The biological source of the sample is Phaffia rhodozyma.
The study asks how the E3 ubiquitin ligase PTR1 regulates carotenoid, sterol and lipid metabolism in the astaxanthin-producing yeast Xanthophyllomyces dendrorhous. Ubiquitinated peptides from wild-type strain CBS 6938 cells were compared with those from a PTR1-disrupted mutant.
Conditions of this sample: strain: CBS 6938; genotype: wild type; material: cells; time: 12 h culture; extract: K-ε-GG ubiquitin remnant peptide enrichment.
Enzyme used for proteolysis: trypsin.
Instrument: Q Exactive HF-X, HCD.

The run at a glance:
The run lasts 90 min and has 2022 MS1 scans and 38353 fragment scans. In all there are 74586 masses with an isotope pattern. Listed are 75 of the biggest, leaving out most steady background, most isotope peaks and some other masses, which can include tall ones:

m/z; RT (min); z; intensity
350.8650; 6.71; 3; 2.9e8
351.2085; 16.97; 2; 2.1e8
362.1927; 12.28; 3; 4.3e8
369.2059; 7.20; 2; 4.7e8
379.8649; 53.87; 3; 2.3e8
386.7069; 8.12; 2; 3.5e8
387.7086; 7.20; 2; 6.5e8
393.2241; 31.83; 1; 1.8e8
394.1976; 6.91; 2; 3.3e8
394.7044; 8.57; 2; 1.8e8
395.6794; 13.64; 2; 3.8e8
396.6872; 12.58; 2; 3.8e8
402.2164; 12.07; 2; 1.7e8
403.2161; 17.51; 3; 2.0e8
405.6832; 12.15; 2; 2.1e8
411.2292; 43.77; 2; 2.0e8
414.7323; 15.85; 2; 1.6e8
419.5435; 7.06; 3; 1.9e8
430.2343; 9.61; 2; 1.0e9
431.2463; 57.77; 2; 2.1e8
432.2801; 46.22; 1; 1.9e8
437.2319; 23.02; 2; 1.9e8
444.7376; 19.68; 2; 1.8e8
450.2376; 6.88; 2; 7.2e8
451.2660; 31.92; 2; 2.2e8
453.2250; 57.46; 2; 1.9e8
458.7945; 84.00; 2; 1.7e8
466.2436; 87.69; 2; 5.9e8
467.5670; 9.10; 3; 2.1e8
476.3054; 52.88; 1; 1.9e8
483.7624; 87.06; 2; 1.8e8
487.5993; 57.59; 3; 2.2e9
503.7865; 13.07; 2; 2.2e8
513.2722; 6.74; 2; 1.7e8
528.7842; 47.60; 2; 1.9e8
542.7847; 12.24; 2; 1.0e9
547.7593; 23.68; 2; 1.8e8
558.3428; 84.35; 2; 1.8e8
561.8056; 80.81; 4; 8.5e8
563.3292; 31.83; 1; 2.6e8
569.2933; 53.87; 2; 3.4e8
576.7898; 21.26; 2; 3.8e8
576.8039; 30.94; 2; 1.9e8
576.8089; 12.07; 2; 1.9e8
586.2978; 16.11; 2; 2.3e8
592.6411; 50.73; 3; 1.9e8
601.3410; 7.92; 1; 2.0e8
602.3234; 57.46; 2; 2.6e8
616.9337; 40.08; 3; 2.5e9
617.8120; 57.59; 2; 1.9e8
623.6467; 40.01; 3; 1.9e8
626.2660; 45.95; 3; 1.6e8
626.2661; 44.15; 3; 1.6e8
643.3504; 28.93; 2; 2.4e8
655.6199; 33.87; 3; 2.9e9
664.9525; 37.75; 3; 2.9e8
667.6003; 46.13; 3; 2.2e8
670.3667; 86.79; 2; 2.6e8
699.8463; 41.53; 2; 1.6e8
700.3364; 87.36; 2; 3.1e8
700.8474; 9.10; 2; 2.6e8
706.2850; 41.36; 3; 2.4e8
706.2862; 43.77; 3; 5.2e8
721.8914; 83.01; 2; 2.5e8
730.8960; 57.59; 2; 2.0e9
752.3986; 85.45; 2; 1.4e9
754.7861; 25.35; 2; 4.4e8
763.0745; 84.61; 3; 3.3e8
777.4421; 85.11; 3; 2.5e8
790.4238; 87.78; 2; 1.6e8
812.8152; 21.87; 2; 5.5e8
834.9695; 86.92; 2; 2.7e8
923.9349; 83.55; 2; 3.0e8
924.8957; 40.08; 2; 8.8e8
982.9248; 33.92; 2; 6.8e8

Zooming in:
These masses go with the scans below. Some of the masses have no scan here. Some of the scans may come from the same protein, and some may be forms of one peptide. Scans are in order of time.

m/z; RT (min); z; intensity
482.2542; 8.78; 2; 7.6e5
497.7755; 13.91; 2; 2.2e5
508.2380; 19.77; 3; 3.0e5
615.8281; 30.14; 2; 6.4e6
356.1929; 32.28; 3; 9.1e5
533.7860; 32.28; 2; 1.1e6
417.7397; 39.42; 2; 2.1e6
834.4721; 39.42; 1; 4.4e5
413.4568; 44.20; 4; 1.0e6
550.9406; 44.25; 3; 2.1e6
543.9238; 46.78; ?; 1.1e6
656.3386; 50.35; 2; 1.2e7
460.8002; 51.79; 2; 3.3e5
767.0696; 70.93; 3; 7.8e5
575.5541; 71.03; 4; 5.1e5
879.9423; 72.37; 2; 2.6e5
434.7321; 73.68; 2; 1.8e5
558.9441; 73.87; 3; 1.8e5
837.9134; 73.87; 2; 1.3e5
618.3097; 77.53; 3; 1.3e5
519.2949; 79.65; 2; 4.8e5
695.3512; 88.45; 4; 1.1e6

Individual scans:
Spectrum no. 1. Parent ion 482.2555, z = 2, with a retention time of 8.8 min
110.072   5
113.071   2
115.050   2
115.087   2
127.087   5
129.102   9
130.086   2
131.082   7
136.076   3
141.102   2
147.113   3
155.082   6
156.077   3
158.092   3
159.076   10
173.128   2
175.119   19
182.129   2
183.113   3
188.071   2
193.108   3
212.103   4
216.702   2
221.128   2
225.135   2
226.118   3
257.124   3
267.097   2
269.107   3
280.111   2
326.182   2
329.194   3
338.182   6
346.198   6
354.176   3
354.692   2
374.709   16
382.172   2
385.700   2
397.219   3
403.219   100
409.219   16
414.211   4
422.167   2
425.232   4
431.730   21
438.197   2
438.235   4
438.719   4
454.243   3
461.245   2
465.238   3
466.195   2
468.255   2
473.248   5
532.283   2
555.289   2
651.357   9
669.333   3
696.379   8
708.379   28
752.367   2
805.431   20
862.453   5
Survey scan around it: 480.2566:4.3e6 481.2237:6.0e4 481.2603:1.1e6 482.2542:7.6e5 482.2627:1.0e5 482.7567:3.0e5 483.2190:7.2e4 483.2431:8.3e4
Peptide: TGPGK(gg)AYR
Estimated probability: 99%
Next best: -
Fragment matches:
- y6²⁺, 403.219
- y5, 708.379
- y7²⁺, 431.730
- y6, 805.431
- y1, 175.119
- y3, 409.219
- b2, 159.076
- y4, 651.357
- a2, 131.082
- y2, 338.182
- int(GP), 155.082
- parent-H2O²⁺, 473.248
- y7, 862.453
- int(GP-CO), 127.087
- int(GPG), 212.103
- Imm-Y, 136.076
- int(PGK(gg)), 397.219
- int(GPGK(gg)), 454.243
- y1-NH3, 158.092
- int(PGK(gg)A), 468.255
- b5, 555.289
- y4²⁺, 326.182
- y5²⁺, 354.692

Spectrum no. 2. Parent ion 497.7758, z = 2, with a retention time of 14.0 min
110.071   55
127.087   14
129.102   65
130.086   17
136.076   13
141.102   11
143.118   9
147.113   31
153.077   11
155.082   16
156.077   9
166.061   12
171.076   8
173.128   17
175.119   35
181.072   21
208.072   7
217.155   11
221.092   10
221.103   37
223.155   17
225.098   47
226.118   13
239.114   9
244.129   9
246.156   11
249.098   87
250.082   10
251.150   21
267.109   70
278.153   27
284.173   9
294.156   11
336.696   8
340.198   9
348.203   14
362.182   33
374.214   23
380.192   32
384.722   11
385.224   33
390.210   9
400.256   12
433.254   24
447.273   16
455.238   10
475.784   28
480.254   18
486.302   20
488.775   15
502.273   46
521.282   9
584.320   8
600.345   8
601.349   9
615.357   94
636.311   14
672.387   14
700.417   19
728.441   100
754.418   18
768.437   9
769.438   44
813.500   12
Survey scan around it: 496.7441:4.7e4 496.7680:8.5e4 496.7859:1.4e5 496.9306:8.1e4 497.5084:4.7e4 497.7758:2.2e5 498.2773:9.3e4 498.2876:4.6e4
Peptide: EHLIQQAR
Estimated probability: 99%
Next best: -
Fragment matches:
- y6, 728.441
- y5, 615.357
- b2-H2O, 249.098
- b2, 267.109
- Imm-H, 110.071
- y4, 502.273
- y1, 175.119
- b3-H2O, 362.182
- b3, 380.192
- y7²⁺, 433.254
- y3, 374.214
- int(HL), 251.150
- int(HL-CO), 223.155
- y2, 246.156
- a2, 239.114

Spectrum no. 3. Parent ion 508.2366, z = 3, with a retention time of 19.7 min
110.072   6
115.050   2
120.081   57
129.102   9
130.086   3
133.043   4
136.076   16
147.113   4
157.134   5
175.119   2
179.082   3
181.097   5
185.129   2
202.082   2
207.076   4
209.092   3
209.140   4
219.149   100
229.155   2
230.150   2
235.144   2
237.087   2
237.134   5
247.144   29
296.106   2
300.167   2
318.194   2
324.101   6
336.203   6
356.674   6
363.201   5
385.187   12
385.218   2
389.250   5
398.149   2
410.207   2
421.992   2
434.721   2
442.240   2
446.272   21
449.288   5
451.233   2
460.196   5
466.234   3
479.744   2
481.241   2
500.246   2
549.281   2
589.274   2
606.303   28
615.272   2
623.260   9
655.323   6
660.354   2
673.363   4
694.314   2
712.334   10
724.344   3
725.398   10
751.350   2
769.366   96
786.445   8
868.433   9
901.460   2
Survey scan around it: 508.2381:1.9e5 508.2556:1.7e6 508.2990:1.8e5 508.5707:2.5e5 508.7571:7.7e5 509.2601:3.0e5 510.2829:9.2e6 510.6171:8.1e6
Peptide: HVVLC(cam)DSPDDHTK
Estimated probability: 90%
Next best: -
Fragment matches:
- y1-H2O, 129.102
- Imm-H, 110.072
- b3, 336.203
- b4, 449.288
- b2, 237.134
- y1, 147.113
- a2, 209.140
- Imm-C(cam), 133.043
- b6, 724.344
- y1-NH3, 130.086
- y2-H2O, 230.150
- b3-H2O, 318.194
- y6-H2O, 694.314
- y3, 385.218
- y5, 615.272
- y4, 500.246

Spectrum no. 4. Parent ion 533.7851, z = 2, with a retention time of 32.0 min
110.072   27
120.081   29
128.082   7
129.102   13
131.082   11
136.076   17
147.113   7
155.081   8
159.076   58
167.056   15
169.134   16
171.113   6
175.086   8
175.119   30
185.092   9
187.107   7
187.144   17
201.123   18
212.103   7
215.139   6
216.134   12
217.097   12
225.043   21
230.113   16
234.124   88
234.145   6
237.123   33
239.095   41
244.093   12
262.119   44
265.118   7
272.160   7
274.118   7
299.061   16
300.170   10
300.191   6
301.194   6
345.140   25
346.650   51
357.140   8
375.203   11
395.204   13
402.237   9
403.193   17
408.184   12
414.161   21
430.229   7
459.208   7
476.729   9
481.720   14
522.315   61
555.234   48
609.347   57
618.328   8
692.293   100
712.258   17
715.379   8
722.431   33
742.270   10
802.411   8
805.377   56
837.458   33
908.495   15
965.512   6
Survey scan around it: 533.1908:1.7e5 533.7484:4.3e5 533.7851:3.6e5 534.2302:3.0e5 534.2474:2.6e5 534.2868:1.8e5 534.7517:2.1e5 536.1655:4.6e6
Peptide: TGADLSPHLR
Estimated probability: 99%
Next best: -
Fragment matches:
- y4, 522.315
- b2, 159.076
- y5, 609.347
- y7, 837.458
- y6, 722.431
- y1, 175.119
- Imm-H, 110.072
- b4, 345.140
- b3, 230.113
- y8, 908.495
- int(GAD), 244.093
- a2, 131.082
- b3-H2O, 212.103
- y9, 965.512
Probably mixed in: NFIHC(cam)GYR (2+, m/z 533.75): b2 262.119, b3 375.203, y3 395.204, y4 555.234, y5 692.293, y6 805.377

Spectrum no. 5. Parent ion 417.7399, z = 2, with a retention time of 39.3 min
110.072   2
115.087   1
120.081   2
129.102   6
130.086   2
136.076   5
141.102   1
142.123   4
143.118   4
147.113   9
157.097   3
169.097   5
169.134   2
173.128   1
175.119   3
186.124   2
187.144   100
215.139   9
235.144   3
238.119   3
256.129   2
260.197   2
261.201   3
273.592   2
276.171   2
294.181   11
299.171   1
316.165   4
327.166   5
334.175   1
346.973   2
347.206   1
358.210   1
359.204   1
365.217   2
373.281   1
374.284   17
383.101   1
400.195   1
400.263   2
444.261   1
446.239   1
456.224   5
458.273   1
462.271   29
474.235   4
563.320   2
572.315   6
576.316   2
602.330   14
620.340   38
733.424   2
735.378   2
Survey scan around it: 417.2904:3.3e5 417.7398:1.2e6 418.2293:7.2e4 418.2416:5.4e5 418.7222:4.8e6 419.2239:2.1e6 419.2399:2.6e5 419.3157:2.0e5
Peptide: TIGTPAFK
Estimated probability: 99%
Next best: -
Fragment matches:
- a2, 187.144
- y6, 620.340
- y4, 462.271
- y6-H2O, 602.330
- y2, 294.181
- y1, 147.113
- b2, 215.139
- y1-H2O, 129.102
- int(PA), 169.097
- int(GTPA), 327.166
- int(PAF), 316.165
- int(GTP-H2O), 238.119
- y1-NH3, 130.086
- y7, 733.424
- Imm-F, 120.081
- y2-H2O, 276.171
- y5, 563.320
- y3, 365.217
- int(GTP), 256.129
- y3-H2O, 347.206
- y4-H2O, 444.261
- int(PA-CO), 141.102
- y7-H2O²⁺, 358.210

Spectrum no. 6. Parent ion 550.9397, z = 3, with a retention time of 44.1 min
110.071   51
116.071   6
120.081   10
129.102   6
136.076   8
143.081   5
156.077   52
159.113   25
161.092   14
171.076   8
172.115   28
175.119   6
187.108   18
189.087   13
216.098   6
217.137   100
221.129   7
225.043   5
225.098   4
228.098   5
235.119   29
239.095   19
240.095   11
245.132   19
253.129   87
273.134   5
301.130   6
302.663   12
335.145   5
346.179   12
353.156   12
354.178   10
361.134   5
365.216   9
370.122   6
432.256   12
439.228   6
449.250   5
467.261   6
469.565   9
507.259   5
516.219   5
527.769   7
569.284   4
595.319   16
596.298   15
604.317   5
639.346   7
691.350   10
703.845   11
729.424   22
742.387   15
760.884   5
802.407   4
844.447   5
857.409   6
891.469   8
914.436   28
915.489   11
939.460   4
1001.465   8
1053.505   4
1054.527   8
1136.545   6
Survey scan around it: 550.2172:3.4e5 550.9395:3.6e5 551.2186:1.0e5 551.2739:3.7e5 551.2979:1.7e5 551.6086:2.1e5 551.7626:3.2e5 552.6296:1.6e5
Peptide: MLSQHYTVSHLTPH
Estimated probability: 99%
Next best: -
Fragment matches:
- a2, 217.137
- y2, 253.129
- y1, 156.077
- Imm-H, 110.071
- y2-H2O, 235.119
- int(VS-CO), 159.113
- b2, 245.132
- int(VS), 187.108
- y10²⁺, 596.298
- y5²⁺, 302.663
- int(SQH), 353.156
- y6²⁺, 346.179
- y12²⁺, 703.845
- y3, 354.178
- y6, 691.350
- y12³⁺, 469.565
- y9, 1054.527
- y8, 891.469
- Imm-Y, 136.076
- y9²⁺, 527.769
- int(HY), 301.130
- int(SQ), 216.098
- int(SHLT), 439.228
- y4, 467.261
- y13³⁺, 507.259
- y4-H2O, 449.250
- int(HY-CO), 273.134
- int(SQH-H2O), 335.145
- int(SQHY), 516.219
- y5, 604.317
- int(SH), 225.098

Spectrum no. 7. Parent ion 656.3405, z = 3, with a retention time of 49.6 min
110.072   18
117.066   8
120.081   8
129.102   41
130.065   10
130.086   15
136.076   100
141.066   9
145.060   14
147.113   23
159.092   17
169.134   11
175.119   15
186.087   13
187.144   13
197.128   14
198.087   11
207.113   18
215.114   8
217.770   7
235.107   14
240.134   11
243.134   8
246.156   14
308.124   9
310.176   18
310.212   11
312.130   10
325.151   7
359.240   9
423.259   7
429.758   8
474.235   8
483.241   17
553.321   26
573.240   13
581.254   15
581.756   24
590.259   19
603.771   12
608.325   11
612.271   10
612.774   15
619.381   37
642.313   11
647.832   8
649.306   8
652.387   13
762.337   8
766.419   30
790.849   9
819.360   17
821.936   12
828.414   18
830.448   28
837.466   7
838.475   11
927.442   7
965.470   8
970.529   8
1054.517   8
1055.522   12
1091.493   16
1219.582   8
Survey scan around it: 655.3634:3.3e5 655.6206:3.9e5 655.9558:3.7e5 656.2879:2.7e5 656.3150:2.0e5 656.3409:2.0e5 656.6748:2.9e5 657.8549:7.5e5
Peptide: SGYQGRPVMDEKPVLYK
Estimated probability: 99%
Next best: -
Fragment matches:
- Imm-Y, 136.076
- y1-H2O, 129.102
- y5, 619.381
- y13²⁺, 766.419
- y14²⁺, 830.448
- y1, 147.113
- y2, 310.176
- b10, 1091.493
- y1-NH3, 130.086
- b2, 145.060
- y14-NH3²⁺, 821.936
- int(PVL), 310.212
- y15³⁺, 608.325
- b3, 308.124
- y7-H2O²⁺, 429.758
- a2, 117.066
- b6, 649.306
- y3, 423.259
Probably mixed in: GGAGSGGGSC(cam)YGC(cam)GQVGHLAR (3+, m/z 655.62): y1 175.119, b3 186.087, y2 246.156, y3 359.240, y5 553.321, y6 652.387, y8 837.466, y10 1054.517

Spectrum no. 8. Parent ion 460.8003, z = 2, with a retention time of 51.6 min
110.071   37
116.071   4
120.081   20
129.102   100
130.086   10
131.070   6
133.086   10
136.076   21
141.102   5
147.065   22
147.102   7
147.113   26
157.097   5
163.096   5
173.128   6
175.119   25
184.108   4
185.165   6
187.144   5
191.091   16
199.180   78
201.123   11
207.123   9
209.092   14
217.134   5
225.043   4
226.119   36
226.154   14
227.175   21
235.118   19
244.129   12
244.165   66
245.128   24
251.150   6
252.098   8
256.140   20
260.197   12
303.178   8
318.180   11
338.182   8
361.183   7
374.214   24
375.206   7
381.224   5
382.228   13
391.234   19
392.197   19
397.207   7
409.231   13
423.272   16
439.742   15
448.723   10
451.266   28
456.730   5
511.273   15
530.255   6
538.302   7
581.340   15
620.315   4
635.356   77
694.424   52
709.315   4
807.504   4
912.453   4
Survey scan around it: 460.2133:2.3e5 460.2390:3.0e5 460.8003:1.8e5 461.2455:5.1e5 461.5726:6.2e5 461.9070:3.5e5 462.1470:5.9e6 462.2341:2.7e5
Peptide: LILSLHPK
Estimated probability: 99%
Next best: -
Fragment matches:
- y1-H2O, 129.102
- a2, 199.180
- y2, 244.165
- y6, 694.424
- Imm-H, 110.071
- int(LSLH), 451.266
- y1, 147.113
- b2, 227.175
- y5, 581.340
- y2-H2O, 226.154
- y1-NH3, 130.086
- int(SLH), 338.182
- y3, 381.224
- y7, 807.504

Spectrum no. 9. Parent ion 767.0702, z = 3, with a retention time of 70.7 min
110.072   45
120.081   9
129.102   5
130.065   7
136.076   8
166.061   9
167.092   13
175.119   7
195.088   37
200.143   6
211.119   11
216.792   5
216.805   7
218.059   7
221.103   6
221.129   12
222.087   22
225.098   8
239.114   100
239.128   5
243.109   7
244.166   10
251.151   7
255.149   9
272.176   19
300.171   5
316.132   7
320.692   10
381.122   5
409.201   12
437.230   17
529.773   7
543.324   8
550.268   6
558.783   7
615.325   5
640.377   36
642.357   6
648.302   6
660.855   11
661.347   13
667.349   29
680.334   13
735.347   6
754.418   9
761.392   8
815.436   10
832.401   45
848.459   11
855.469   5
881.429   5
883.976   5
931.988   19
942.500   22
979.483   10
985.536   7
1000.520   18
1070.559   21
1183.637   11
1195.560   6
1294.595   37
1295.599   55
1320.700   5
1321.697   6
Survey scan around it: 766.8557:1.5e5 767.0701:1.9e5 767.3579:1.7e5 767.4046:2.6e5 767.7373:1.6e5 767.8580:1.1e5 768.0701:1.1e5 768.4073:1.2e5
Peptide: WLHSDQLVHLQSTNPPTAVR
Estimated probability: 99%
Next best: -
Fragment matches:
- Imm-H, 110.072
- y6, 640.377
- y18³⁺, 667.349
- y9, 942.500
- y10, 1070.559
- a2, 272.176
- y17²⁺, 931.988
- y18²⁺, 1000.520
- b3, 437.230
- y12²⁺, 660.855
- y11, 1183.637
- y6²⁺, 320.692
- y7, 754.418
- parent-NH3³⁺, 761.392
- y5, 543.324
- b9²⁺, 558.783
- y1, 175.119
- y12 iso1, 1321.697
- b9-NH3²⁺, 550.268
- y12, 1320.700
- b2, 300.171
- y8, 855.469
- b10²⁺, 615.325

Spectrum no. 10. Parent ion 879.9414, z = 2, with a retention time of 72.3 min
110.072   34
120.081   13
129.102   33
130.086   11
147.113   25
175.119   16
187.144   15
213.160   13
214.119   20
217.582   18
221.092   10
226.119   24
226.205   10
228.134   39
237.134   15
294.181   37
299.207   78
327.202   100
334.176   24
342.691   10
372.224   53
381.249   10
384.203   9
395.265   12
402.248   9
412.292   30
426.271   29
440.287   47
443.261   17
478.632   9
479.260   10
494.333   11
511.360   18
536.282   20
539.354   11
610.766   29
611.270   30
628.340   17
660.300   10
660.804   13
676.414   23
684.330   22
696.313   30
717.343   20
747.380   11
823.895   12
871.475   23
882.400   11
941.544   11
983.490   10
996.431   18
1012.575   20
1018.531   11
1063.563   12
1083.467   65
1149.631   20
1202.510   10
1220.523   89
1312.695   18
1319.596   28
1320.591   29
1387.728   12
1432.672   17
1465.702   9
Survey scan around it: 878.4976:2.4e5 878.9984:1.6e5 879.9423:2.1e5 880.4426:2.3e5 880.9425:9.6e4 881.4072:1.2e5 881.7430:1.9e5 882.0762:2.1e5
Peptide: LGGVLVHSNWC(cam)GGQFK
Estimated probability: 99%
Next best: -
Fragment matches:
- b4, 327.202
- y10, 1220.523
- a4, 299.207
- y9, 1083.467
- b5, 440.287
- b3, 228.134
- y2, 294.181
- Imm-H, 110.072
- y1-H2O, 129.102
- y10²⁺ iso1, 611.270
- y6, 696.313
- a5, 412.292
- y11 iso1, 1320.591
- y10²⁺, 610.766
- y11, 1319.596
- y1, 147.113
- b7, 676.414
- y5, 536.282
- int(GGV), 214.119
- a6, 511.360
- y8, 996.431
- y12, 1432.672
- int(VH), 237.134
- int(VL), 213.160
- Imm-F, 120.081
- b13-NH3²⁺, 660.804
- b10, 1063.563
- y1-NH3, 130.086
- b6, 539.354
- y7, 882.400
- y10-H2O, 1202.510
- y11²⁺, 660.300
- y4, 479.260
- b14, 1465.702
Probably mixed in: YGLIYHASLIGQAPQK (2+, m/z 879.98): b2 221.092, b3 334.176, y3 372.224, y4 443.261, y6 628.340, b6 747.380, y9 941.544, y10 1012.575, b9 1018.531, y11 1149.631, y12 1312.695, b13 1387.728

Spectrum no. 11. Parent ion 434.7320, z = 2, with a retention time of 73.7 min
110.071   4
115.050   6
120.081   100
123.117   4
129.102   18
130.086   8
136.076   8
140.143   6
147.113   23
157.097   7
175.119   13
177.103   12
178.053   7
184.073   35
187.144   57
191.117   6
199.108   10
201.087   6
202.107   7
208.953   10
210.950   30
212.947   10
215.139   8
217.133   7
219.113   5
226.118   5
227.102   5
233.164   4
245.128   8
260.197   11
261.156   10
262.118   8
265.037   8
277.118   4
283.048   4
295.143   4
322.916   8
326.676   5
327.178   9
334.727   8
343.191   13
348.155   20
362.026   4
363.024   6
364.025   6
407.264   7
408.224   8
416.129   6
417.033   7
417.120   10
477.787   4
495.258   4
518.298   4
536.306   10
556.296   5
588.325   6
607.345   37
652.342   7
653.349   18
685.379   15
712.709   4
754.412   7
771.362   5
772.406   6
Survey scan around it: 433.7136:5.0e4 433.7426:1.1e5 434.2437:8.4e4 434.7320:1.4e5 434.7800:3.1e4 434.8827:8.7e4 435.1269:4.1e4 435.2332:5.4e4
Peptide: GGFAEFIK
Estimated probability: 99%
Next best: -
Fragment matches:
- Imm-F, 120.081
- y5, 607.345
- y1, 147.113
- int(FAE), 348.155
- y1-H2O, 129.102
- y2, 260.197
- y4, 536.306
- b3, 262.118
- y1-NH3, 130.086
- y3, 407.264
- y6, 754.412
- b2, 115.050
- y4-H2O, 518.298

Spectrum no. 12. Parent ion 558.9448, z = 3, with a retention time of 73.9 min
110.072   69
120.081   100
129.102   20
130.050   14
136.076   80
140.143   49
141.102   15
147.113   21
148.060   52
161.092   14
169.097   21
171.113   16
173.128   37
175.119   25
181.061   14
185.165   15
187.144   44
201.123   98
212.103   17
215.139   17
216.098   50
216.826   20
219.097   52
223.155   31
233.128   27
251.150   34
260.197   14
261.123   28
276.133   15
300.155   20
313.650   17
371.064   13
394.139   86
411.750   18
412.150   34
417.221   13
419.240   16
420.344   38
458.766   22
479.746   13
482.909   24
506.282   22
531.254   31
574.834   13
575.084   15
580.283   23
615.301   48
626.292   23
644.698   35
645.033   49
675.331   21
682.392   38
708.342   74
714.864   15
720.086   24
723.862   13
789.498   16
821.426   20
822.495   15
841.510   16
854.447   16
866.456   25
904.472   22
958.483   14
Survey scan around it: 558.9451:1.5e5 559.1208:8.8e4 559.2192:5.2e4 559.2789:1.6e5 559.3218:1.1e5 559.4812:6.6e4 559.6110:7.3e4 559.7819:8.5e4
Peptide: DLPYVEHIGAYGNAR
Estimated probability: 99%
Next best: -
Fragment matches:
- a2, 201.123
- Imm-Y, 136.076
- y7, 708.342
- Imm-H, 110.072
- y1, 175.119
- y13³⁺, 482.909
- y5, 580.283
- int(PYVEH), 626.292
- y12²⁺, 675.331
- y8, 821.426
- y9, 958.483
- y4, 417.221
- y9²⁺, 479.746
- y13²⁺, 723.862

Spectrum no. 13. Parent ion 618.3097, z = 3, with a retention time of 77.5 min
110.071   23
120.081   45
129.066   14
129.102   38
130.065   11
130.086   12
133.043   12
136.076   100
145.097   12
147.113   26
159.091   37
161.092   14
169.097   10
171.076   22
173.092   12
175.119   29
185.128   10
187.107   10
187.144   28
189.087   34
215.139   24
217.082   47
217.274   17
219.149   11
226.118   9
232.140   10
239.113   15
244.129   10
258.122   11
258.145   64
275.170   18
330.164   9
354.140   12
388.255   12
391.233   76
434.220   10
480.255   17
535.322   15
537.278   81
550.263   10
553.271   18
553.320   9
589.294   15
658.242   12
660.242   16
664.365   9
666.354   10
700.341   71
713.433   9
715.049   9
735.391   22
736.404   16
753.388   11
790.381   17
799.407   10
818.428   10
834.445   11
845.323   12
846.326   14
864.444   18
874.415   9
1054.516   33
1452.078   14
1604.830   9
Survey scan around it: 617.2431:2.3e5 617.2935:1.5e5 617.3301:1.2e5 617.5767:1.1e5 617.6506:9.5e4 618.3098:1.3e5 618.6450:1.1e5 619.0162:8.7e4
Peptide: no confident match

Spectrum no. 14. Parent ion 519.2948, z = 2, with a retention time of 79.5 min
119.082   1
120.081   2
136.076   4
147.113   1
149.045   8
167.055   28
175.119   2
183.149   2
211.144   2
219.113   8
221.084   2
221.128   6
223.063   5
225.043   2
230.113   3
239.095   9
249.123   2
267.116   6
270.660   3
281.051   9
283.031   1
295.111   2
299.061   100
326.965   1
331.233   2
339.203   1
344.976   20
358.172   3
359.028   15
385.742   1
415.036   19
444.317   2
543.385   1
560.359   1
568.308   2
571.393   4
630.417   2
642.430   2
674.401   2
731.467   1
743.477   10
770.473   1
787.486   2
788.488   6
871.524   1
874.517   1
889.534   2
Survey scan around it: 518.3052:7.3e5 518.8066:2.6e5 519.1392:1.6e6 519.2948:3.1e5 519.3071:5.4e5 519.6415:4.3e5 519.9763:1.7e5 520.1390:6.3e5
Peptide: YMTAGLLLR
Estimated probability: 90%
Next best: -
Fragment matches:
- y7, 743.477
- a2, 267.116
- Imm-Y, 136.076
- y5, 571.393
- y6, 642.430
- y1, 175.119
- b2, 295.111
- y8, 874.517

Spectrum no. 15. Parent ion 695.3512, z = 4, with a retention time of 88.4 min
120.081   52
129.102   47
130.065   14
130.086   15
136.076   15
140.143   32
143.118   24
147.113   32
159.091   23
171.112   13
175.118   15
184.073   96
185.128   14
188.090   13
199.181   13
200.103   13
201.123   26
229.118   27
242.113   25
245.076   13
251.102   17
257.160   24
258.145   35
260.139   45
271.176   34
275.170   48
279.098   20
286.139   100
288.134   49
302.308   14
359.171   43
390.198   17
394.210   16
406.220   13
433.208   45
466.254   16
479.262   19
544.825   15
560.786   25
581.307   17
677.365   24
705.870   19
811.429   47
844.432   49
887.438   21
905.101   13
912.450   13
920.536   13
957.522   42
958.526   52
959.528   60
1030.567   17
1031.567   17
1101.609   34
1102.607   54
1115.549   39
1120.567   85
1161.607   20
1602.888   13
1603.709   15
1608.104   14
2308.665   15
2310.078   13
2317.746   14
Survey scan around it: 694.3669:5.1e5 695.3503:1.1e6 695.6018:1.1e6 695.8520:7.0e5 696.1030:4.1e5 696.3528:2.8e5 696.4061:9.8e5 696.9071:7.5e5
Peptide: unassigned

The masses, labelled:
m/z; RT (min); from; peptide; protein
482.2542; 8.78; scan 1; TGPGK(gg)AYR; RNA helicase (A0A0F7SU19)
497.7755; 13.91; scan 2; EHLIQQAR; WKF domain-containing protein (A0A0F7SY11)
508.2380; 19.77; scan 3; HVVLC(cam)DSPDDHTK; BPL1
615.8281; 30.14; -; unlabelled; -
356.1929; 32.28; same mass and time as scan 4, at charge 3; TGADLSPHLR; RNA helicase (A0A0F7SU19)
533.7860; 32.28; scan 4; TGADLSPHLR; RNA helicase (A0A0F7SU19)
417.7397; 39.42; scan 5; TIGTPAFK; WKF domain-containing protein (A0A0F7SY11)
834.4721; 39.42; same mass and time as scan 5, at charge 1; TIGTPAFK; WKF domain-containing protein (A0A0F7SY11)
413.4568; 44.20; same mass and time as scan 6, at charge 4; MLSQHYTVSHLTPH; BPL1
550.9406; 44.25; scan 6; MLSQHYTVSHLTPH; BPL1
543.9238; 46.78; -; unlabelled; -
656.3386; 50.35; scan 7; SGYQGRPVMDEKPVLYK; RNA helicase (A0A0F7SU19)
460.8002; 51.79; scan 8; LILSLHPK; RNA helicase (A0A0F7SU19)
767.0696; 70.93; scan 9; WLHSDQLVHLQSTNPPTAVR; BPL1
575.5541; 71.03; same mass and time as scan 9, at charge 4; WLHSDQLVHLQSTNPPTAVR; BPL1
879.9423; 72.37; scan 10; LGGVLVHSNWC(cam)GGQFK; BPL1
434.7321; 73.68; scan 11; GGFAEFIK; BPL1
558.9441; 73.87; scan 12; DLPYVEHIGAYGNAR; BPL1
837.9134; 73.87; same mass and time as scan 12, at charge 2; DLPYVEHIGAYGNAR; BPL1
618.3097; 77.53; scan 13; unlabelled; -
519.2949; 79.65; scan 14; YMTAGLLLR; RNA helicase (A0A0F7SU19)
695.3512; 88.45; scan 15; unlabelled; -

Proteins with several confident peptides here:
- Scans 1, 4, 7, 8 and 14: 5 peptides of RNA helicase (A0A0F7SU19, Phaffia rhodozyma). These scans cover residues 71-78, 224-240, 316-325, 636-644 and 870-877 of its 1203 residues.
- Scans 2 and 5: 2 peptides of WKF domain-containing protein (A0A0F7SY11, Phaffia rhodozyma). These scans cover residues 178-185 and 225-232 of its 303 residues.
- Scans 3, 6, 9, 10, 11 and 12: 6 peptides of Biotin-[acetyl-CoA-carboxylase] ligase (BPL1, A0A1C9U6A9, Phaffia rhodozyma). These scans cover residues 30-43, 64-78, 396-408, 570-585, 652-659 and 665-684 of its 748 residues.